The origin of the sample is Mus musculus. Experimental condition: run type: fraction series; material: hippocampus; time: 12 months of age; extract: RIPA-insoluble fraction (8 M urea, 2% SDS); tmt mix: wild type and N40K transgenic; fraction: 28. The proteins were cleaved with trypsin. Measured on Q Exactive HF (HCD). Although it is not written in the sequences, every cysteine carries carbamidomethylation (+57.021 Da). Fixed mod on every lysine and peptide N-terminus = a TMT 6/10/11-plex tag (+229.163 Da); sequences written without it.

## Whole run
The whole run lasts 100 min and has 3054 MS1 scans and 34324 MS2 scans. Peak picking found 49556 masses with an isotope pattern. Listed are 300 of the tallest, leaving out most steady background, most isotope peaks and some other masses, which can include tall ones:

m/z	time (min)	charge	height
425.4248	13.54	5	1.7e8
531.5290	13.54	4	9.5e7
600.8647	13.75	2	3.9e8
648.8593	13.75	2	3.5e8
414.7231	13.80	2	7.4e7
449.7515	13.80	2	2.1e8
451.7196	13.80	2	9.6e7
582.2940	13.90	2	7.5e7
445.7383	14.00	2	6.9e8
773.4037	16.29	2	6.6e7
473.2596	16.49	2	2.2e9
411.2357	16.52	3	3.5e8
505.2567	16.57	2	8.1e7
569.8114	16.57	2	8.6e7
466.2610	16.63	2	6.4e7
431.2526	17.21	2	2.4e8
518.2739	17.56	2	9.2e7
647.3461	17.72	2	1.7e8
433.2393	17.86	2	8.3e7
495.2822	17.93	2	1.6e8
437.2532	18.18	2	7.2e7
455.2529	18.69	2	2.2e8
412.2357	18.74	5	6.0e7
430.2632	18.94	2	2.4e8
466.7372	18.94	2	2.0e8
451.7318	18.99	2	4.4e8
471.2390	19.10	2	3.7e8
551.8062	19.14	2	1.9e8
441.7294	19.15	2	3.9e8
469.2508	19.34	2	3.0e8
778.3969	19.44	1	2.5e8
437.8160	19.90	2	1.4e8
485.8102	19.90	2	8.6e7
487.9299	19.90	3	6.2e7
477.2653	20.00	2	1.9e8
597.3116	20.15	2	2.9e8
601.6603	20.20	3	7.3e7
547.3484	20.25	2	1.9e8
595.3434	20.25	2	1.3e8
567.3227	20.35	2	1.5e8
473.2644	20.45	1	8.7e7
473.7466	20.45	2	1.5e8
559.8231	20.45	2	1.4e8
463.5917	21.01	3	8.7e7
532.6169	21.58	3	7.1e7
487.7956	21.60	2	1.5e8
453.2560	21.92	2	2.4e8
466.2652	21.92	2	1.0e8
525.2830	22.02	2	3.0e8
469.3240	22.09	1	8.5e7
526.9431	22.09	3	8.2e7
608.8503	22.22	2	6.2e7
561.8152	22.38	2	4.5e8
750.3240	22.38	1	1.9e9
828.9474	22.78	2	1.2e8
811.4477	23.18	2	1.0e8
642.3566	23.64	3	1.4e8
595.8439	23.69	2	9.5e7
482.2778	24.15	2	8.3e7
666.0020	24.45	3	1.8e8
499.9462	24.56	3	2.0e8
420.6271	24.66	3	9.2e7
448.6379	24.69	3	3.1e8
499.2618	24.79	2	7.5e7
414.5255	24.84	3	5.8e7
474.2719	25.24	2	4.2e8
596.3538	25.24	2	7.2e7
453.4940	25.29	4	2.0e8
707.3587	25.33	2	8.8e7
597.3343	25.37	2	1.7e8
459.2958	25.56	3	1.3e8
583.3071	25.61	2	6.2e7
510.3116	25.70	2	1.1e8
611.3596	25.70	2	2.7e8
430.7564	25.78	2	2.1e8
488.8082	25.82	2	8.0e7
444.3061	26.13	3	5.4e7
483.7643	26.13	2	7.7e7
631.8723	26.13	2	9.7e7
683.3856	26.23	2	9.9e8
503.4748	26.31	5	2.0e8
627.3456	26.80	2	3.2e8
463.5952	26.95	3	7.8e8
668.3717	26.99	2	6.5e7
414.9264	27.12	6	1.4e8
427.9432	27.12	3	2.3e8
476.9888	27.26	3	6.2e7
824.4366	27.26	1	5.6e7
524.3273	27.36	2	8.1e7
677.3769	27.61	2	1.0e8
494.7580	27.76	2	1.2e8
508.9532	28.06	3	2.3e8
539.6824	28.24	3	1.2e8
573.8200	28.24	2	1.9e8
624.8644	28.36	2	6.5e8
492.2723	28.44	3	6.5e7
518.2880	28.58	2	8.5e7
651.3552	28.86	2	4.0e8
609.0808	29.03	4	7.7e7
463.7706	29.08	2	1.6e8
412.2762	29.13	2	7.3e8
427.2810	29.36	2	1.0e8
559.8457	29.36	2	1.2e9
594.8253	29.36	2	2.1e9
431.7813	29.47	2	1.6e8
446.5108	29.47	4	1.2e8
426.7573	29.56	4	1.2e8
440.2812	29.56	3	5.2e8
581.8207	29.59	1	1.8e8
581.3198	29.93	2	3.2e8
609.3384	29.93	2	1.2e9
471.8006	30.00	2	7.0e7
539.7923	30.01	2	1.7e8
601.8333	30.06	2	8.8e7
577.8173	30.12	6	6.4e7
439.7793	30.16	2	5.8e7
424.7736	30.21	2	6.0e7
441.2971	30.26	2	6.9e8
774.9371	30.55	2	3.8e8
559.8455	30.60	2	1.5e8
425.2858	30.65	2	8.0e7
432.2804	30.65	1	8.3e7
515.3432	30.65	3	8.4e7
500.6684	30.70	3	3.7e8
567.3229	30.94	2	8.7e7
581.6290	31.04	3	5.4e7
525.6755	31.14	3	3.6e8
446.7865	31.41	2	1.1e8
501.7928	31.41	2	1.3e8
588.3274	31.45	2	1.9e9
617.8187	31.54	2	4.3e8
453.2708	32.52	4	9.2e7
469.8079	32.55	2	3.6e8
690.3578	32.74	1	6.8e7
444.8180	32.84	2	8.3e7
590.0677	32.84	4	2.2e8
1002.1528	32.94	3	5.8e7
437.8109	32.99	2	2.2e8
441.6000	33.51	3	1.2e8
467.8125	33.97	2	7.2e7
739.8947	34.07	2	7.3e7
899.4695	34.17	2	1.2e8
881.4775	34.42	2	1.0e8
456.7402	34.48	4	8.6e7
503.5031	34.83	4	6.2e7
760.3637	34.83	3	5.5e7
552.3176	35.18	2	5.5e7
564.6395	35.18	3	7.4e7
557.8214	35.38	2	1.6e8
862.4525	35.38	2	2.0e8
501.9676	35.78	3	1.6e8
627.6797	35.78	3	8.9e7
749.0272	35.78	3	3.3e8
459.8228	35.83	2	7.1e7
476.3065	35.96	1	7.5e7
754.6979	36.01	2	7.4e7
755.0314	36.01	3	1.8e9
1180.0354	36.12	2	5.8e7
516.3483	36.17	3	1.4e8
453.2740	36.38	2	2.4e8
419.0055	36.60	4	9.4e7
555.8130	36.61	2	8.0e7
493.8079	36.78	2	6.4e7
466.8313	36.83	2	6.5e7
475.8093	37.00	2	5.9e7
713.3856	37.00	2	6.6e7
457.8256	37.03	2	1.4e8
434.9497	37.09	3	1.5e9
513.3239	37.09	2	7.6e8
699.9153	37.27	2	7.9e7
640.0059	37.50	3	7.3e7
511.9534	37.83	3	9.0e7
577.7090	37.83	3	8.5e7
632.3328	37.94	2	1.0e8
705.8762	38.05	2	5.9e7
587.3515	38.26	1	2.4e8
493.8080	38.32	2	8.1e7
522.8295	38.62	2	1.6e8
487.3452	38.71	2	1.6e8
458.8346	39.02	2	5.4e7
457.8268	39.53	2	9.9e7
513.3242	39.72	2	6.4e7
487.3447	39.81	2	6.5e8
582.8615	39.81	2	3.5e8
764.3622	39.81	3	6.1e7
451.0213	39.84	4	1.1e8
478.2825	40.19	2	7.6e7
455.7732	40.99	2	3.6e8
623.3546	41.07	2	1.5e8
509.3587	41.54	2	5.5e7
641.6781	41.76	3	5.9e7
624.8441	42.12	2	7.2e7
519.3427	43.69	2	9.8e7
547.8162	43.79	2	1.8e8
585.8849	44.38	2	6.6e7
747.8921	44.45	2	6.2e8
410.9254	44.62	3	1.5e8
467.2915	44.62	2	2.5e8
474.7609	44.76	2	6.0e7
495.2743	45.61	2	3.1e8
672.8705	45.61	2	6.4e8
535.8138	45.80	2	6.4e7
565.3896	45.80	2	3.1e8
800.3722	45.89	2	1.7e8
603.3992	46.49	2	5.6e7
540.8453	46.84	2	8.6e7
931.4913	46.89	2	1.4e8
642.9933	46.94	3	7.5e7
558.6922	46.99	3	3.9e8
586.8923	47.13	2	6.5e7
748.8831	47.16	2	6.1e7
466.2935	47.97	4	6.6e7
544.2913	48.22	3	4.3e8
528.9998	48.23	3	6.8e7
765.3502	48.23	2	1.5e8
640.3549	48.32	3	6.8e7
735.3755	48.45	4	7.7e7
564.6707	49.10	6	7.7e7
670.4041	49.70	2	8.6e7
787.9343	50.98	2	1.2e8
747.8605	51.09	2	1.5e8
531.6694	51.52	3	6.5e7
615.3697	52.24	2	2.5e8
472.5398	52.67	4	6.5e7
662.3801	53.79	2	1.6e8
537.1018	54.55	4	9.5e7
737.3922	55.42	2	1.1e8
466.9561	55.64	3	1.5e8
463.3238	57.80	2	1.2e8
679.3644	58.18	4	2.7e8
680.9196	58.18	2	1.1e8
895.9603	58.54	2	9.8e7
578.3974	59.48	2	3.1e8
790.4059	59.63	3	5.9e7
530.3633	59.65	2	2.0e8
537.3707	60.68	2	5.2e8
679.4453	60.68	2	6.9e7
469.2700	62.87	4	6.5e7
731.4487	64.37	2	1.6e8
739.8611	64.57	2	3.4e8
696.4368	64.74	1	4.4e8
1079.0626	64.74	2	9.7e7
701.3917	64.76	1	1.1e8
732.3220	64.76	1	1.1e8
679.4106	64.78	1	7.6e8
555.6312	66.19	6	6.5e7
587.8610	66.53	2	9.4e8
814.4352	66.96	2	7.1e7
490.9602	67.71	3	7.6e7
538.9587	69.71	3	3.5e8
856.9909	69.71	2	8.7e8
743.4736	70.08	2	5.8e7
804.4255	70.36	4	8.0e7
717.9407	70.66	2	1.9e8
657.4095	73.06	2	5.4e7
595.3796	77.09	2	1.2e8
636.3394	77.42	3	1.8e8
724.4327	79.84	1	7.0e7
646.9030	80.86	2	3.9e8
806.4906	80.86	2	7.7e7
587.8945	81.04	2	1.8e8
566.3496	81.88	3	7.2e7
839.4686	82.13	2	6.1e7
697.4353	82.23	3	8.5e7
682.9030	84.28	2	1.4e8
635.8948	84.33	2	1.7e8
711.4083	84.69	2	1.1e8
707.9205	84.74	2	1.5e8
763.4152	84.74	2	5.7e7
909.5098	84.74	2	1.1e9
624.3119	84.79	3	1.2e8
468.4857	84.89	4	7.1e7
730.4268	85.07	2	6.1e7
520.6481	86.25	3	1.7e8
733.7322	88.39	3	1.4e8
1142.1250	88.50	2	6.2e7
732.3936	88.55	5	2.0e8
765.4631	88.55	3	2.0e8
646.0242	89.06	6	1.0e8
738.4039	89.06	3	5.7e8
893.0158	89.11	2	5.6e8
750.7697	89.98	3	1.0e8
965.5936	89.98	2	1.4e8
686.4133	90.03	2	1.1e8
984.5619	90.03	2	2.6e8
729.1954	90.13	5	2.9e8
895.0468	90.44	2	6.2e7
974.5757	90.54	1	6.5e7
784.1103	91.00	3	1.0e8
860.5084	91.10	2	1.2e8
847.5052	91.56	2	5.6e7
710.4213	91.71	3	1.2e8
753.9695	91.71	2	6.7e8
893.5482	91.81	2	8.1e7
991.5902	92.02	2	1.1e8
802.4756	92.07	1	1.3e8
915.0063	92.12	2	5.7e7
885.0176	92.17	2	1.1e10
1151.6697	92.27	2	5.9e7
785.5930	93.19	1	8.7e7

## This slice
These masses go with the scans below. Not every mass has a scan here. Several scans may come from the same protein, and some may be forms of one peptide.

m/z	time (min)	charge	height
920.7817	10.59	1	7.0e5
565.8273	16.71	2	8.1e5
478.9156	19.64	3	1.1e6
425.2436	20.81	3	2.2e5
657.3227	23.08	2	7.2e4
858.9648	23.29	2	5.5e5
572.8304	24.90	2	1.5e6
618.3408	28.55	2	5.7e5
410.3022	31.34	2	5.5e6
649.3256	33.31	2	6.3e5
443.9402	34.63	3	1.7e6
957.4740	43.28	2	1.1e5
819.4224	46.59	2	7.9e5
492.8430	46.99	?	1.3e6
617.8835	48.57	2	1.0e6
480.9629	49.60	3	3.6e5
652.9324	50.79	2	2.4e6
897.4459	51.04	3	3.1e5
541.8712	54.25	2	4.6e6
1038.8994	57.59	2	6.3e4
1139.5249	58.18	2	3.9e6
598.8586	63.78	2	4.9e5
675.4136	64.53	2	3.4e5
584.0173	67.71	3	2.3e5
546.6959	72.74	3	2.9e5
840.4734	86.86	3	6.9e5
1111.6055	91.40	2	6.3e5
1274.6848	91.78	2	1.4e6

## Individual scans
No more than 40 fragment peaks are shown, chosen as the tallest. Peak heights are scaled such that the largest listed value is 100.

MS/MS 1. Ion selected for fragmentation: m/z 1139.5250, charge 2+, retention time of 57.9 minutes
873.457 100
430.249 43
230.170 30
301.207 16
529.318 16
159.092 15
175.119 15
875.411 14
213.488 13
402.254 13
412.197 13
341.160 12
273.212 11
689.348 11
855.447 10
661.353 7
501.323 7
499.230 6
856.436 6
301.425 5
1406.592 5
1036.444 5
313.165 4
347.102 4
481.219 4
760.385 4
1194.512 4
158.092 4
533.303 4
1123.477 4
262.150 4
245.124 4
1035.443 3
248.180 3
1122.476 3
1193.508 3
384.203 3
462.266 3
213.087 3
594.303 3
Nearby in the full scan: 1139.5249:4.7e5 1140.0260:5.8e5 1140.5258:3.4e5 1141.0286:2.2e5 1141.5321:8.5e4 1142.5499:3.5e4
Rank 1: AEVCADCSAPDPGWASISR (secure, 99%)
From: ARF GTPase-activating protein GIT1 (Git1, Q68FF6)
Peak labels: 175.12 y1; 262.15 y2; 462.27 y4; 533.30 y5; 873.46 y8; 301.21 b1; 430.25 b2; 529.32 b3; 689.35 b4; 760.39 b5; 875.41 b6; 1035.44 b7; 1122.48 b8; 1193.51 b9; 158.09 y1-NH3; 245.12 y2-NH3; 855.45 y8-H2O; 856.44 y8-NH3; 273.21 a1; 402.25 a2; 501.32 a3; 661.35 a4; 213.09 int(PD); 341.16 int(PGW); 347.10 int(CAD); 412.20 int(PGWA); 499.23 int(PGWAS); 159.09 immonium W; 230.17 whole tag; 1123.48 b8 M+1; 1194.51 b9 M+1

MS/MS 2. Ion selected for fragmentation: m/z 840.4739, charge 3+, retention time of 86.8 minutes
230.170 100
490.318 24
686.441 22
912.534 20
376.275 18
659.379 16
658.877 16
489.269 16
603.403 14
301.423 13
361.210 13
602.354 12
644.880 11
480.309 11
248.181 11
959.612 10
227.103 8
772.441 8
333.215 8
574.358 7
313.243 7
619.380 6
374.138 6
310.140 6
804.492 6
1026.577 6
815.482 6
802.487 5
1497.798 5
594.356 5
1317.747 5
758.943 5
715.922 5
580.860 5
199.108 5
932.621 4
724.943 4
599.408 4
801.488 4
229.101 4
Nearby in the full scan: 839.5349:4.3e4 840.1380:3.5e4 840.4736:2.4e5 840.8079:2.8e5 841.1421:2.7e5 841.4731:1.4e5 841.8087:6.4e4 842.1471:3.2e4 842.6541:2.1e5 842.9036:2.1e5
Rank 1: MQLKPMEINPEM[Oxidation]LNK (secure, 99%)
From: Ubiquitin carboxyl-terminal hydrolase isozyme L1 (Uchl1, Q9R0P9)
Peak labels: 376.28 y1; 490.32 y2; 603.40 y3; 361.21 b1; 489.27 b2; 602.35 b3; 959.61 b4; 480.31 b4²⁺; 594.36 b6²⁺; 658.88 b7²⁺; 772.44 b9²⁺; 686.44 y4-CH4SO; 815.48 y5-CH4SO; 912.53 y6-CH4SO; 1026.58 y7-CH4SO; 333.22 a1; 574.36 a3; 374.14 int(PEM[Oxidation]); 599.41 int(QLK); 230.17 whole tag; 659.38 b7²⁺ M+1

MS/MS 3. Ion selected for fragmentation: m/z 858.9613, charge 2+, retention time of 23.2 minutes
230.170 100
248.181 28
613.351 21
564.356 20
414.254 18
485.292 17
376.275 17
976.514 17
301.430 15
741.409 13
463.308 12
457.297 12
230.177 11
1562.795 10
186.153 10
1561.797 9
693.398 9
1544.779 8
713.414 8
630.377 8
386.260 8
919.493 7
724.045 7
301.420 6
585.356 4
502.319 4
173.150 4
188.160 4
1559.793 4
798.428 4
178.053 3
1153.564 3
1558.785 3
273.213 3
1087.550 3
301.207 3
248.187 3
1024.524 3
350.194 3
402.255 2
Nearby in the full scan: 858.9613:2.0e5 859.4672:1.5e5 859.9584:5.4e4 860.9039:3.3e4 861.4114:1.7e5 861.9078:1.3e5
Rank 1: PSAQQGPEETSK (secure, 99%)
From: Coiled-coil domain containing 187 (Ccdc187, A0A2I3BPI0)
Peak labels: 376.28 y1; 463.31 y2; 564.36 y3; 693.40 y4; 919.49 y6; 976.51 y7; 414.25 b2; 485.29 b3; 613.35 b4; 741.41 b5; 798.43 b6; 1024.52 b8; 1153.56 b9; 1087.55 y8-NH3; 386.26 a2; 457.30 a3; 585.36 a4; 713.41 a5; 230.17 whole tag

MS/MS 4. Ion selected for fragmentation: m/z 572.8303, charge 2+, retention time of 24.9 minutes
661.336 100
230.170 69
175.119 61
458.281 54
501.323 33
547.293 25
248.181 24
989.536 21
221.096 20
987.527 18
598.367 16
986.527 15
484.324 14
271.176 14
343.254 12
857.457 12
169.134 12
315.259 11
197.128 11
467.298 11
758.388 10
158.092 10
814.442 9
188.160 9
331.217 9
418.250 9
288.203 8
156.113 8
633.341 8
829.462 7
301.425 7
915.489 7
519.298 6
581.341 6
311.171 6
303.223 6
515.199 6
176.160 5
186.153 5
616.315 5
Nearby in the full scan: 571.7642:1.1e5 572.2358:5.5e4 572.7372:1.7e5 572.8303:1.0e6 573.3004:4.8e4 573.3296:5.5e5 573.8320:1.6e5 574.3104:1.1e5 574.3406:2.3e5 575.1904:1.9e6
Rank 1: TSENPVIR (secure, 99%)
From: BMP-2-inducible protein kinase (Bmp2k, Q91Z96)
Peak labels: 175.12 y1; 288.20 y2; 484.32 y4; 598.37 y5; 814.44 y7; 331.22 b1; 418.25 b2; 547.29 b3; 661.34 b4; 758.39 b5; 857.46 b6; 158.09 y1-NH3; 271.18 y2-NH3; 467.30 y4-NH3; 581.34 y5-NH3; 303.22 a1; 519.30 a3; 633.34 a4; 829.46 a6; 169.13 int(PV-CO); 197.13 int(PV); 311.17 int(NPV); 230.17 whole tag

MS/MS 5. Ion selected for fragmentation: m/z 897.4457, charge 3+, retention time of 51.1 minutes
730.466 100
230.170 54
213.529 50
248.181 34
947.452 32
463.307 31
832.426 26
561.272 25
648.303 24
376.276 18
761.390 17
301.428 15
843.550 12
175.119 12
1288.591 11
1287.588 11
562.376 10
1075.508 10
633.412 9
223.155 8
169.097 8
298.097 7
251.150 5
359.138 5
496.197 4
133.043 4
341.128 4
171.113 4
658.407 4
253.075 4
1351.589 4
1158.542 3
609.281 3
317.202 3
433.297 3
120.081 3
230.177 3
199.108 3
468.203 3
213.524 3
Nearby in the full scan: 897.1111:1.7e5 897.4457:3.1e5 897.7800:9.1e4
Rank 1: SEDSLADQM[Oxidation]EPTCHLPAVSK picked at isotope +1 (probable, 95%)
From: Signal-induced proliferation-associated 1-like protein 1 (Sipa1l1, Q8C0T5)
Peak labels: 376.28 y1; 463.31 y2; 562.38 y3; 633.41 y4; 730.47 y5; 843.55 y6; 317.20 b1; 561.27 b3; 648.30 b4; 761.39 b5; 832.43 b6; 947.45 b7; 1075.51 b8; 1351.59 b10; 223.16 y2-H2O²⁺; 1158.54 b9-CH4SO; 1287.59 b10-CH4SO; 169.10 int(PA); 171.11 int(AV); 199.11 int(PT); 251.15 int(HL); 298.10 int(CH); 341.13 int(PTC-H2O); 359.14 int(PTC); 496.20 int(PTCH); 609.28 int(PTCHL); 133.04 immonium C(cam); 230.17 whole tag; 1288.59 b10-CH4SO M+1

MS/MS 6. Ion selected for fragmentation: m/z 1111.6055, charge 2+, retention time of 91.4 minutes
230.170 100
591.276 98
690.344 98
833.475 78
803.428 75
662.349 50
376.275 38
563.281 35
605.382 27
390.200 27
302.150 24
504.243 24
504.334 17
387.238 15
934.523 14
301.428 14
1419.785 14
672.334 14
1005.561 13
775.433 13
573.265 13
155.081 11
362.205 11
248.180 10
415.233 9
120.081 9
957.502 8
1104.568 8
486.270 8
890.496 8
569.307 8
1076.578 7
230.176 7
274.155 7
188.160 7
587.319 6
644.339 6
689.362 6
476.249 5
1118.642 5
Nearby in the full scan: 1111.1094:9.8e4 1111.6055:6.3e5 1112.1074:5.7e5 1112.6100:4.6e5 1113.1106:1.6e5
Rank 1: CNSVLPGFIATPMTQK (secure, 99%)
From: (3R)-3-hydroxyacyl-CoA dehydrogenase (Hsd17b8, P50171)
Peak labels: 376.28 y1; 504.33 y2; 605.38 y3; 833.48 y5; 934.52 y6; 1005.56 y7; 1118.64 y8; 1419.79 y11; 390.20 b1; 504.24 b2; 591.28 b3; 690.34 b4; 803.43 b5; 957.50 b7; 1104.57 b8; 573.27 b3-H2O; 672.33 b4-H2O; 362.21 a1; 476.25 a2; 563.28 a3; 662.35 a4; 775.43 a5; 1076.58 a8; 155.08 int(PG); 302.15 int(PGF); 415.23 int(LPGF); 486.27 int(PGFIA); 587.32 int(PGFIAT); 120.08 immonium F; 230.17 whole tag

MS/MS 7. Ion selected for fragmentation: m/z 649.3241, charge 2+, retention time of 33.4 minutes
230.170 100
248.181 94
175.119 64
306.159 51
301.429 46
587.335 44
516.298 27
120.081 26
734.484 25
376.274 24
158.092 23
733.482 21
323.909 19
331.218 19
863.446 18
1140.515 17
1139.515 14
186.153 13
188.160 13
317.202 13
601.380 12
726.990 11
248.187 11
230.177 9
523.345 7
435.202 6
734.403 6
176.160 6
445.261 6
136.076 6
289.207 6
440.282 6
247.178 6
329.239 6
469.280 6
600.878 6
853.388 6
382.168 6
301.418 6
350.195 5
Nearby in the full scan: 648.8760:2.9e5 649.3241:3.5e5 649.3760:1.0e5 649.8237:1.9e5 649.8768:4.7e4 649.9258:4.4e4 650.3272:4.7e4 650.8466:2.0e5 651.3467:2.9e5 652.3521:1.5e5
Rank 1: SQAAFEEMR (secure, 99%)
From: Mineralocorticoid receptor (Nr3c2, Q8VII8)
Peak labels: 175.12 y1; 306.16 y2; 435.20 y3; 853.39 y7; 317.20 b1; 445.26 b2; 516.30 b3; 587.34 b4; 734.40 b5; 863.45 b6; 158.09 y1-NH3; 289.21 a1; 120.08 immonium F; 230.17 whole tag

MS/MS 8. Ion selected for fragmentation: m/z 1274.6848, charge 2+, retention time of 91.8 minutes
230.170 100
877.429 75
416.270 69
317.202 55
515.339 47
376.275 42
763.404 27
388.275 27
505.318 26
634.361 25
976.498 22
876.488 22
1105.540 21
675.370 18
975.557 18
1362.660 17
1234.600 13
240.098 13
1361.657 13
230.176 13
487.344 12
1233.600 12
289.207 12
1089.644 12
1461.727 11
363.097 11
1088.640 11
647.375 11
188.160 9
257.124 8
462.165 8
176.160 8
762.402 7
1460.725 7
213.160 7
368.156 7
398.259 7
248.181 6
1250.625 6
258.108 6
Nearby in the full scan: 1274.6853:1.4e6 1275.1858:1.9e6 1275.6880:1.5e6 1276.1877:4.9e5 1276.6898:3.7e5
Rank 1: SVVCSDVEQQVIVIEEEK (secure, 99%)
From: Probable ATP-dependent RNA helicase DDX46 (Ddx46, Q569Z5)
Peak labels: 376.28 y1; 505.32 y2; 634.36 y3; 763.40 y4; 876.49 y5; 975.56 y6; 1088.64 y7; 317.20 b1; 416.27 b2; 515.34 b3; 675.37 b4; 762.40 b5; 877.43 b6; 976.50 b7; 1105.54 b8; 1233.60 b9; 1361.66 b10; 1460.73 b11; 398.26 b2-H2O; 289.21 a1; 388.28 a2; 487.34 a3; 647.38 a4; 213.16 int(VI); 240.10 int(EQ-H2O); 257.12 int(QQ); 258.11 int(EQ); 363.10 int(CSD); 462.17 int(VCSD); 230.17 whole tag; 1089.64 y7 M+1; 1234.60 b9 M+1; 1362.66 b10 M+1; 1461.73 b11 M+1

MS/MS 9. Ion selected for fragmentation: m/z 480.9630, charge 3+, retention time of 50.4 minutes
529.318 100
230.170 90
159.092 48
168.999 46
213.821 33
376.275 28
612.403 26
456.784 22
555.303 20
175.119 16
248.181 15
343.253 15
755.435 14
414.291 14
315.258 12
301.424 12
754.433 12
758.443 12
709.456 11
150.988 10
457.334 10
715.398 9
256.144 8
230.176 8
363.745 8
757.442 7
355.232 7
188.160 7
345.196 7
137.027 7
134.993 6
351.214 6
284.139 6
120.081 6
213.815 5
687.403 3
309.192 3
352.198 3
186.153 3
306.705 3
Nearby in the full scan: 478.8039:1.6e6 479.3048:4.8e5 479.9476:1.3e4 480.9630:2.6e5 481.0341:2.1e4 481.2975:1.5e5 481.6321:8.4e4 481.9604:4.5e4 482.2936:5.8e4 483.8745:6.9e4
Rank 1: IADWPPRK (secure, 99%)
From: Signal-induced proliferation-associated 1-like protein 1 (Sipa1l1, Q8C0T5)
Peak labels: 376.28 y1; 363.75 y4²⁺; 456.78 y5²⁺; 343.25 b1; 414.29 b2; 529.32 b3; 715.40 b4; 612.40 y3-NH3; 306.71 y3-NH3²⁺; 709.46 y4-NH3; 355.23 y4-NH3²⁺; 315.26 a1; 687.40 a4; 256.14 int(WP-CO); 284.14 int(WP); 351.21 int(PPR); 159.09 immonium W; 230.17 whole tag

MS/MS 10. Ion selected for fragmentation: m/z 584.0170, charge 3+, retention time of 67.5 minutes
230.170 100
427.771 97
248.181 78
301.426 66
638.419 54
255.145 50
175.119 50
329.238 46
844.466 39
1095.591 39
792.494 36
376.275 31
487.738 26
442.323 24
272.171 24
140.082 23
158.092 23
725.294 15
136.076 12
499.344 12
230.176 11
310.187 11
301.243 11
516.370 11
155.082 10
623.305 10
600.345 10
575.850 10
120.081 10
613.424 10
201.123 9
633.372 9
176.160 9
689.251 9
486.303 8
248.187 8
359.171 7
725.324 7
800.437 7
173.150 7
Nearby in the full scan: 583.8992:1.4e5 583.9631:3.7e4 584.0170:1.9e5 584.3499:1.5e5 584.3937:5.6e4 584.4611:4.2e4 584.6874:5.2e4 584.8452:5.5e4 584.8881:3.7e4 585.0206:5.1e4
Rank 1: VLGRPGPPFNITPR (secure, 99%)
From: Dysferlin (Dysf, Q9ESD7)
Peak labels: 175.12 y1; 272.17 y2; 486.30 y4; 600.35 y5; 844.47 y7; 1095.59 y10; 329.24 b1; 442.32 b2; 499.34 b3; 575.85 b9²⁺; 158.09 y1-NH3; 255.15 y2-NH3; 638.42 b4-NH3; 792.49 b6-NH3; 301.24 a1; 155.08 int(PG); 359.17 int(PFN); 120.08 immonium F; 230.17 whole tag

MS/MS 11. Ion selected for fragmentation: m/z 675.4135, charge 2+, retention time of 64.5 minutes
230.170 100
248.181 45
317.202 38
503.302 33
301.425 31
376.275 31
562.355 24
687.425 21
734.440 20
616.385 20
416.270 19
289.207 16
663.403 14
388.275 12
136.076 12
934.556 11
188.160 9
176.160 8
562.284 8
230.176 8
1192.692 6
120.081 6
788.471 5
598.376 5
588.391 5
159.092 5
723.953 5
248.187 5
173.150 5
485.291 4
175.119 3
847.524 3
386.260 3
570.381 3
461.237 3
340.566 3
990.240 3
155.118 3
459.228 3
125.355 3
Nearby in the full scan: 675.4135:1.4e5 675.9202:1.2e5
Rank 1: SVSIATWK (secure, 99%)
From: Potassium voltage-gated channel subfamily KQT member 5 (Kcnq5, Q9JK45)
Peak labels: 376.28 y1; 562.36 y2; 663.40 y3; 734.44 y4; 847.52 y5; 934.56 y6; 317.20 b1; 416.27 b2; 503.30 b3; 616.39 b4; 687.43 b5; 788.47 b6; 485.29 b3-H2O; 598.38 b4-H2O; 289.21 a1; 388.28 a2; 588.39 a4; 159.09 immonium W; 230.17 whole tag

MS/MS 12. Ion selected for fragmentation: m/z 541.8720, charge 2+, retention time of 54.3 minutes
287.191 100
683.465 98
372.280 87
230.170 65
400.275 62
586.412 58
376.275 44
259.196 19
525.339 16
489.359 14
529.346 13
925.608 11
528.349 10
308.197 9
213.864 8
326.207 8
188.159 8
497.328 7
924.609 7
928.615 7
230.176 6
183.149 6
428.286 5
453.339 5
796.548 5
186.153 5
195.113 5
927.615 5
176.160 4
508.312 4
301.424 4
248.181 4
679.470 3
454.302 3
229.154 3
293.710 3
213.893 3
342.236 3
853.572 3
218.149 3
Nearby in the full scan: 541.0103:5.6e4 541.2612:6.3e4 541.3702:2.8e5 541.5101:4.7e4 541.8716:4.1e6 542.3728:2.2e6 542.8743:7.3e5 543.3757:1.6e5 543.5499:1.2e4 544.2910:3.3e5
Rank 1: no peptide assigned

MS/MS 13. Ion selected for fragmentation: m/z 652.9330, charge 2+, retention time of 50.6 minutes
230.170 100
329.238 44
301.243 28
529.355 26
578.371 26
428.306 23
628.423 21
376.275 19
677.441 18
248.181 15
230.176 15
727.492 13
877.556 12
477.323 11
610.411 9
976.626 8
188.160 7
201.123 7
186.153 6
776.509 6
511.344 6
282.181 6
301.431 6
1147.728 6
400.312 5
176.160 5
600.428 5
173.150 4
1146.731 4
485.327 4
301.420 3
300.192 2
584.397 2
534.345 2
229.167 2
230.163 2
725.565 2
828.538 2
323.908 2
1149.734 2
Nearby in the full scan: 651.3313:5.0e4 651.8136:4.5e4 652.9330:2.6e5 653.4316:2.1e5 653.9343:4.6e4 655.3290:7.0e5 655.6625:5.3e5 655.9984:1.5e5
Rank 1: VVTVVTTK (secure, 99%)
From: Probable ATP-dependent RNA helicase DDX46 (Ddx46, Q569Z5)
Peak labels: 376.28 y1; 477.32 y2; 578.37 y3; 677.44 y4; 776.51 y5; 877.56 y6; 976.63 y7; 329.24 b1; 428.31 b2; 529.36 b3; 628.42 b4; 727.49 b5; 828.54 b6; 511.34 b3-H2O; 610.41 b4-H2O; 301.24 a1; 400.31 a2; 600.43 a4; 201.12 int(VT); 282.18 int(VTV-H2O); 300.19 int(VTV); 230.17 whole tag

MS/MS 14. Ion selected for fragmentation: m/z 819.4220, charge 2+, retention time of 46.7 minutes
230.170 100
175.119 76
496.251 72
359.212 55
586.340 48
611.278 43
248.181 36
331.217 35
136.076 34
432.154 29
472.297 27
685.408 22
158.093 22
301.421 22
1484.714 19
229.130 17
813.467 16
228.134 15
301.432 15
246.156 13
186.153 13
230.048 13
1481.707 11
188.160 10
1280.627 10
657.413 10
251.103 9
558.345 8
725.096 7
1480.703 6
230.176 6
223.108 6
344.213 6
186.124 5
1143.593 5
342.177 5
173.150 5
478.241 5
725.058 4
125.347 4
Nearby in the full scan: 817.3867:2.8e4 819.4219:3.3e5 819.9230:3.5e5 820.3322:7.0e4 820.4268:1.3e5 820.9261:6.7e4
Rank 1: ELNVQVDDSYAR (secure, 99%)
From: 1-phosphatidylinositol 4,5-bisphosphate phosphodiesterase delta-1 (Plcd1, Q8R3B1)
Peak labels: 175.12 y1; 246.16 y2; 496.25 y4; 611.28 y5; 359.21 b1; 472.30 b2; 586.34 b3; 685.41 b4; 813.47 b5; 158.09 y1-NH3; 229.13 y2-NH3; 478.24 y4-H2O; 331.22 a1; 558.35 a3; 657.41 a4; 223.11 int(SY-CO); 228.13 int(LN); 251.10 int(SY); 342.18 int(NVQ); 136.08 immonium Y; 230.17 whole tag

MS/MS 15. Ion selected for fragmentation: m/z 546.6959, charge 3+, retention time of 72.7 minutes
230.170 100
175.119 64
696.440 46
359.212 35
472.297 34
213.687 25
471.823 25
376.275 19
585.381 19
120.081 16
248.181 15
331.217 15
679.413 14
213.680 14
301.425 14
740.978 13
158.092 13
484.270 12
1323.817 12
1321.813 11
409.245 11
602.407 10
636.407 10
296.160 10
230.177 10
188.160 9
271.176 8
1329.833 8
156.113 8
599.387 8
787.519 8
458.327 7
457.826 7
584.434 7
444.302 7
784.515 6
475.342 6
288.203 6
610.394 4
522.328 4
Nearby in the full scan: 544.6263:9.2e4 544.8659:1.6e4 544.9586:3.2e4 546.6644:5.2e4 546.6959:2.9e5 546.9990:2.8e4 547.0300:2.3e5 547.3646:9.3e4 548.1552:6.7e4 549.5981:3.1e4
Rank 1: ELIKPPTILR (secure, 99%)
From: AP-3 complex subunit mu-1 (Ap3m1, Q9JKC8) (or a close relative)
Peak labels: 175.12 y1; 288.20 y2; 599.39 y5; 696.44 y6; 359.21 b1; 472.30 b2; 585.38 b3; 471.82 b4²⁺; 158.09 y1-NH3; 271.18 y2-NH3; 679.41 y6-NH3; 610.39 b7-H2O²⁺; 331.22 a1; 444.30 a2; 296.16 int(PPT); 409.25 int(PPTI); 522.33 int(PPTIL); 584.43 int(LIK); 230.17 whole tag

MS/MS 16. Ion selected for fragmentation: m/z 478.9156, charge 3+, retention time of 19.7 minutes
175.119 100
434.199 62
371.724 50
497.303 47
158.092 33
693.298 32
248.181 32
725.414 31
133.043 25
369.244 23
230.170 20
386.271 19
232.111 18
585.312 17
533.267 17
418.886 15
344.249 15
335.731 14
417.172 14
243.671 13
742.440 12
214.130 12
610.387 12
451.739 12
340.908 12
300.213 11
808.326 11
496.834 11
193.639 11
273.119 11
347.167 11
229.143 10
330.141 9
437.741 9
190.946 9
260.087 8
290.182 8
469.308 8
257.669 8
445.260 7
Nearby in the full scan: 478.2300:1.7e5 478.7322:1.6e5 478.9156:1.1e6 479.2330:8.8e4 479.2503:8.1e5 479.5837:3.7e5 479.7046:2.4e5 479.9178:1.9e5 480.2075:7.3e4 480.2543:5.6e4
Rank 1: RQLDCVSGDR (secure, 99%)
Peak labels: 175.12 y1; 347.17 y3; 434.20 y4; 533.27 y5; 693.30 y6; 808.33 y7; 386.27 b1; 193.64 b1²⁺; 257.67 b2²⁺; 742.44 b4; 371.72 b4²⁺; 451.74 b5²⁺; 158.09 y1-NH3; 273.12 y2-NH3; 330.14 y3-NH3; 417.17 y4-NH3; 497.30 b2-NH3; 610.39 b3-NH3; 725.41 b4-NH3; 260.09 int(SGD); 133.04 immonium C(cam); 230.17 whole tag

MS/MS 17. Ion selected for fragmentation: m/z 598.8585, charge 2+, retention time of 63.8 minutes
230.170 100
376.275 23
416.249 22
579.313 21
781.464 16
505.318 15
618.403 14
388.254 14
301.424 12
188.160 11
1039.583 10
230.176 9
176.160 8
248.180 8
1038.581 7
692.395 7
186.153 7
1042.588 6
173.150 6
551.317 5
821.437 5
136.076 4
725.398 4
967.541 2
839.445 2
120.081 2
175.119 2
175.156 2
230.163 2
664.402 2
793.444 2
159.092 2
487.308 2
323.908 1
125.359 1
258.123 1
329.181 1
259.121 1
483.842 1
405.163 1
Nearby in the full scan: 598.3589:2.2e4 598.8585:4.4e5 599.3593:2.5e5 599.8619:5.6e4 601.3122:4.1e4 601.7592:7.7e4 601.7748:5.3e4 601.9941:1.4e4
Rank 1: unknown

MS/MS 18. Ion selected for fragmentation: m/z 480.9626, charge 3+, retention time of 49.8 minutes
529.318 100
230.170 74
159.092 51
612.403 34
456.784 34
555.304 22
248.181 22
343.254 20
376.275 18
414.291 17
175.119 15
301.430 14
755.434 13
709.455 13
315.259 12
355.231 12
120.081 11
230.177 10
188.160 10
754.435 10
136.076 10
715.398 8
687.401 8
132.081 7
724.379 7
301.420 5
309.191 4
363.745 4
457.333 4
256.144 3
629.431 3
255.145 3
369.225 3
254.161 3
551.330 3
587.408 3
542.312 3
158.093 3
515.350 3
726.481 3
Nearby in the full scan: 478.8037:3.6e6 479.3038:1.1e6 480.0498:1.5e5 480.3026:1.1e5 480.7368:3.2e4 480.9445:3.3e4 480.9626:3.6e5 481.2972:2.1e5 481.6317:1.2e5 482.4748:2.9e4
Same precursor as scan 9. Recurring here: that scan's b1, b2, b3, b4, y1, y4²⁺ and y5²⁺.
Rank 1: IADWPPRK (secure, 99%)
From: Signal-induced proliferation-associated 1-like protein 1 (Sipa1l1, Q8C0T5)
Peak labels: 376.28 y1; 629.43 y3; 726.48 y4; 363.75 y4²⁺; 456.78 y5²⁺; 343.25 b1; 414.29 b2; 529.32 b3; 715.40 b4; 515.35 y2-NH3; 612.40 y3-NH3; 709.46 y4-NH3; 355.23 y4-NH3²⁺; 315.26 a1; 687.40 a4; 254.16 int(PR); 159.09 immonium W; 230.17 whole tag

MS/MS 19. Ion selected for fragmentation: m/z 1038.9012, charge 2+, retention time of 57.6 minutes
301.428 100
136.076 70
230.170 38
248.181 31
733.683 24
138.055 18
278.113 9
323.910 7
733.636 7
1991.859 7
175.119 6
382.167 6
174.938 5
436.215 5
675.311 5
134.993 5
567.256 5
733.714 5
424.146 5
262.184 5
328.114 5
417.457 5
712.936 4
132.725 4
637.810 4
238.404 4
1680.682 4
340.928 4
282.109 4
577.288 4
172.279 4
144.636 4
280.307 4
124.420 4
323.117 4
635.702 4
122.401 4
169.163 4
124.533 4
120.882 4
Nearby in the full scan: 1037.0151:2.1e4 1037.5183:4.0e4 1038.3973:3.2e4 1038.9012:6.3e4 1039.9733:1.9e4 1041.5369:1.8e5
Rank 1: no peptide assigned

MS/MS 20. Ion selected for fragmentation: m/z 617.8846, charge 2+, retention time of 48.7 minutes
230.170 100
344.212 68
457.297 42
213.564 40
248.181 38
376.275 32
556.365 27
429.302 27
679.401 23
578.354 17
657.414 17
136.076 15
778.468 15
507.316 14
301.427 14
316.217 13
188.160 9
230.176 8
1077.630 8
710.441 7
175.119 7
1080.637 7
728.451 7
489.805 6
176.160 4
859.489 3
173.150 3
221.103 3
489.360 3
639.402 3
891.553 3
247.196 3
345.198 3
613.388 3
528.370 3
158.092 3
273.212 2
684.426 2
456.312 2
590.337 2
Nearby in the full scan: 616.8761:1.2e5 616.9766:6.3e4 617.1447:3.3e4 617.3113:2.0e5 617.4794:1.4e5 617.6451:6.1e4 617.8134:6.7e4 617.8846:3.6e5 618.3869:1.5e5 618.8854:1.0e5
Rank 1: NIVTAMK (secure, 99%)
From: Flavin reductase (NADPH) (Blvrb, Q923D2)
Peak labels: 376.28 y1; 507.32 y2; 578.35 y3; 679.40 y4; 778.47 y5; 891.55 y6; 344.21 b1; 457.30 b2; 556.37 b3; 657.41 b4; 728.45 b5; 859.49 b6; 639.40 b4-H2O; 710.44 b5-H2O; 316.22 a1; 429.30 a2; 528.37 a3; 230.17 whole tag

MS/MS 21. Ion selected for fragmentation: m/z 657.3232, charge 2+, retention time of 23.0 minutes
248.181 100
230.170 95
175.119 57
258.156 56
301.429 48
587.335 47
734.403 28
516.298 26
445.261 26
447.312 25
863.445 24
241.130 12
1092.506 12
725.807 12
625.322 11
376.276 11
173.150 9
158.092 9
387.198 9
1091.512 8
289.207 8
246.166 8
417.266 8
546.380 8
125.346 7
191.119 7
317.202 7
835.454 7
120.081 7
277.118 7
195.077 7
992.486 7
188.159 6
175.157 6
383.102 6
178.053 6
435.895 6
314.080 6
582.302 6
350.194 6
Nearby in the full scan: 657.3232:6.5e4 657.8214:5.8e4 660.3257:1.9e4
Compared with scan 7, the neutral mass is about 16.00 Da heavier. Recurring here: scan 7's b1, b2, b3, b4, b5, b6 and y1.
Rank 1: SQAAFEEM[Oxidation]R (secure, 99%)
From: Mineralocorticoid receptor (Nr3c2, Q8VII8)
Peak labels: 175.12 y1; 317.20 b1; 445.26 b2; 516.30 b3; 587.34 b4; 734.40 b5; 863.45 b6; 992.49 b7; 158.09 y1-NH3; 258.16 y2-CH4SO; 387.20 y3-CH4SO; 289.21 a1; 417.27 a2; 835.45 a6; 625.32 precursor-CH4SO²⁺; 120.08 immonium F; 230.17 whole tag

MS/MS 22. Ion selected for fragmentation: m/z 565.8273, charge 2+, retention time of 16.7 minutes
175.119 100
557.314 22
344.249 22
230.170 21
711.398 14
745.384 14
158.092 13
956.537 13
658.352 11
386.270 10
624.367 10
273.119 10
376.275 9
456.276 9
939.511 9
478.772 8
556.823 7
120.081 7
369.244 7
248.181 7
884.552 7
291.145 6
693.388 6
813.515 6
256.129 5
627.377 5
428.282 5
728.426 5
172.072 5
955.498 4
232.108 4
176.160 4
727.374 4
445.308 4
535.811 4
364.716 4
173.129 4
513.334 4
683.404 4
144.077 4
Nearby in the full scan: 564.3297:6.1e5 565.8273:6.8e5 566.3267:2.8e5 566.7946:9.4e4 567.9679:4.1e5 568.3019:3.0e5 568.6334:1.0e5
Rank 1: RSPASIDR (secure, 98%)
From: Signal-induced proliferation-associated 1-like protein 1 (Sipa1l1, Q8C0T5)
Peak labels: 175.12 y1; 658.35 y6; 745.38 y7; 386.27 b1; 728.43 b5; 364.72 b5²⁺; 956.54 b7; 478.77 b7²⁺; 158.09 y1-NH3; 273.12 y2-NH3; 727.37 y7-H2O; 456.28 b2-NH3; 624.37 b4-NH3; 711.40 b5-NH3; 939.51 b7-NH3; 445.31 a2; 556.82 precursor-H2O²⁺; 557.31 precursor-NH3²⁺; 256.13 int(SPA); 230.17 whole tag

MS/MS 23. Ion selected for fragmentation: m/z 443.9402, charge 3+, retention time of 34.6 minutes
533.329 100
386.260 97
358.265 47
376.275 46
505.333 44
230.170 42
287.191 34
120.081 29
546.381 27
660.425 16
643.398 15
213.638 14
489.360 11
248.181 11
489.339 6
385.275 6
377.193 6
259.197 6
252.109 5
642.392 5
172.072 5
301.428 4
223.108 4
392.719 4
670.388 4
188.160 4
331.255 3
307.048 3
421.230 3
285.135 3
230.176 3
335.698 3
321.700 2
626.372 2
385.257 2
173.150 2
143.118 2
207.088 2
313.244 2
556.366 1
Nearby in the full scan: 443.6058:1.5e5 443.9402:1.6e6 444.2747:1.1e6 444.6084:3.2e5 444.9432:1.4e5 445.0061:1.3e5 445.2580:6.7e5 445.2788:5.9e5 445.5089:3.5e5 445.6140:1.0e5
Rank 1: GVFHNGLK (secure, 99%)
From: Neuralized-like protein 4 (Neurl4, Q5NCX5)
Peak labels: 376.28 y1; 489.36 y2; 546.38 y3; 660.43 y4; 287.19 b1; 386.26 b2; 533.33 b3; 670.39 b4; 335.70 b4²⁺; 392.72 b5²⁺; 421.23 b6²⁺; 643.40 y4-NH3; 259.20 a1; 358.27 a2; 505.33 a3; 642.39 a4; 172.07 int(NG); 252.11 int(HN); 285.14 int(FH); 120.08 immonium F; 230.17 whole tag

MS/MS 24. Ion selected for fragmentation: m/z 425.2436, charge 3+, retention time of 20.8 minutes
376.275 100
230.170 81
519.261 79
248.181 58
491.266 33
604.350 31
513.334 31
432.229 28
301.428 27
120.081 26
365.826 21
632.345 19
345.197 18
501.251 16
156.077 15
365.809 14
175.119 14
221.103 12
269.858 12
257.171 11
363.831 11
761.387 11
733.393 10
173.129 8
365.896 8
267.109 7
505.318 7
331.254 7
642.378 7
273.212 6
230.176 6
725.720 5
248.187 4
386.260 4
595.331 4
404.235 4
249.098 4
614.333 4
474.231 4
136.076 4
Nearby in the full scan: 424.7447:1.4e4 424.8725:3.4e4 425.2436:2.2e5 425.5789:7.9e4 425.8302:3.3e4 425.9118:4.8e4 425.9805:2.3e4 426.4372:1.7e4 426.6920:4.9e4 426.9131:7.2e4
Rank 1: DSSLEHK (secure, 99%)
From: Adenylate cyclase type 8 (Adcy8, P97490)
Peak labels: 376.28 y1; 513.33 y2; 257.17 y2²⁺; 642.38 y3; 345.20 b1; 432.23 b2; 519.26 b3; 632.35 b4; 761.39 b5; 501.25 b3-H2O; 614.33 b4-H2O; 404.24 a2; 491.27 a3; 604.35 a4; 733.39 a5; 249.10 int(EH-H2O); 267.11 int(EH); 230.17 whole tag

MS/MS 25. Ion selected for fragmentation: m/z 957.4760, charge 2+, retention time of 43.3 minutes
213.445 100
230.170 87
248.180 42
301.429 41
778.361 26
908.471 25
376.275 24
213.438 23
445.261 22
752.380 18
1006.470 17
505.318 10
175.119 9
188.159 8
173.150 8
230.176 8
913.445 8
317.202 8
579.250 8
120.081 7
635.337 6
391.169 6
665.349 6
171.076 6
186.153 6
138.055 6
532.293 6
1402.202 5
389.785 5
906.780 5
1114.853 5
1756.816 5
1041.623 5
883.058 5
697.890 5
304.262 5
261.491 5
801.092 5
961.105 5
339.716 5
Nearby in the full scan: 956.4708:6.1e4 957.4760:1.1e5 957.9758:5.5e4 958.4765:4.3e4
Rank 1: SQSMDIDGVSCEK (secure, 99%)
From: Ubiquitin conjugation factor E4 B (Ube4b, Q9ES00)
Peak labels: 376.28 y1; 505.32 y2; 665.35 y3; 752.38 y4; 908.47 y6; 317.20 b1; 445.26 b2; 532.29 b3; 778.36 b5; 1006.47 b7; 230.17 whole tag

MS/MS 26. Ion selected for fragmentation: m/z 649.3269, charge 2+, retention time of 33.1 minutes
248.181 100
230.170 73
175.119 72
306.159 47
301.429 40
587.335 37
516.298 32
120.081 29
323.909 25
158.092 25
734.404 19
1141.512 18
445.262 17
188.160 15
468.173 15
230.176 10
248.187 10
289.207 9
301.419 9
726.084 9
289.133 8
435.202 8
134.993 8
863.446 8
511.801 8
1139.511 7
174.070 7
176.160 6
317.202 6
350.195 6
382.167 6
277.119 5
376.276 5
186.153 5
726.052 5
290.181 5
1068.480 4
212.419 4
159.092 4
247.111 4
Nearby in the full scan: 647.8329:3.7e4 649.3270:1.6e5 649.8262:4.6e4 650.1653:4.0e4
The same precursor as scan 7 and at about the same time. The peaks in common include that scan's b2, b3, b4, b5, b6, y1, y2 and y3.
Rank 1: SQAAFEEMR (secure, 99%)
From: Mineralocorticoid receptor (Nr3c2, Q8VII8)
Peak labels: 175.12 y1; 306.16 y2; 435.20 y3; 317.20 b1; 445.26 b2; 516.30 b3; 587.34 b4; 734.40 b5; 863.45 b6; 158.09 y1-NH3; 289.13 y2-NH3; 289.21 a1; 277.12 int(FE); 120.08 immonium F; 230.17 whole tag

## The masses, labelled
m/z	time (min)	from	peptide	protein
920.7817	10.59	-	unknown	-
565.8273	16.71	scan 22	RSPASIDR	Sipa1l1
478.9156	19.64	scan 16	RQLDCVSGDR	-
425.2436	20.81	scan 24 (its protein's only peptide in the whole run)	DSSLEHK	Adcy8 (rests on one peptide)
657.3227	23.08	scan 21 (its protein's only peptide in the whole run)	SQAAFEEM[Oxidation]R	Nr3c2 (rests on one peptide)
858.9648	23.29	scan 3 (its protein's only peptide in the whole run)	PSAQQGPEETSK	Ccdc187 (rests on one peptide)
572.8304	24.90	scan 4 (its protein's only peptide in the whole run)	TSENPVIR	Bmp2k (rests on one peptide)
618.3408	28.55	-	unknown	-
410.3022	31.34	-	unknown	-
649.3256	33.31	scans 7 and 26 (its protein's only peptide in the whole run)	SQAAFEEMR	Nr3c2 (rests on one peptide)
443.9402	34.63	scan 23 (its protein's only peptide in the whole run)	GVFHNGLK	Neurl4 (rests on one peptide)
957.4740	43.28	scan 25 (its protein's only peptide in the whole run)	SQSMDIDGVSCEK	Ube4b (rests on one peptide)
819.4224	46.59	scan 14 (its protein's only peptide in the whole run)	ELNVQVDDSYAR	Plcd1 (rests on one peptide)
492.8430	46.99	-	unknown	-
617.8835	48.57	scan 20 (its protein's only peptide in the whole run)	NIVTAMK	Blvrb (rests on one peptide)
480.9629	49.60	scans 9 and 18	IADWPPRK	Sipa1l1
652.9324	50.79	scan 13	VVTVVTTK	Ddx46
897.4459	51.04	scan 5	SEDSLADQM[Oxidation]EPTCHLPAVSK picked at isotope +1	Sipa1l1
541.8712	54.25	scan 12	unknown	-
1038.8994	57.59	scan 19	unknown	-
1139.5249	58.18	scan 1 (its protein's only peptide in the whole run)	AEVCADCSAPDPGWASISR	Git1 (rests on one peptide)
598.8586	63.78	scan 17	unknown	-
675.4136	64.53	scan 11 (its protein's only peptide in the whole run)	SVSIATWK	Kcnq5 (rests on one peptide)
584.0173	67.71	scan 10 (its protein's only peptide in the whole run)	VLGRPGPPFNITPR	Dysf (rests on one peptide)
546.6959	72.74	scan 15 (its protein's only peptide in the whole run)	ELIKPPTILR	Ap3m1 (or a close relative) (rests on one peptide)
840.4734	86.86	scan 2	MQLKPMEINPEM[Oxidation]LNK	Uchl1
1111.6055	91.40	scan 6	CNSVLPGFIATPMTQK	Hsd17b8
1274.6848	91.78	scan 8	SVVCSDVEQQVIVIEEEK	Ddx46

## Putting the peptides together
- Scans 5, 9, 18 and 22: 3 peptides of Signal-induced proliferation-associated 1-like protein 1 (Sipa1l1, Q8C0T5). These scans cover residues 80-87, 1180-1187 and 1207-1226 of its 1782 residues.
- Scans 8 and 13: 2 peptides of Probable ATP-dependent RNA helicase DDX46 (Ddx46, Q569Z5). These scans cover residues 264-271 and 587-604 of its 1032 residues.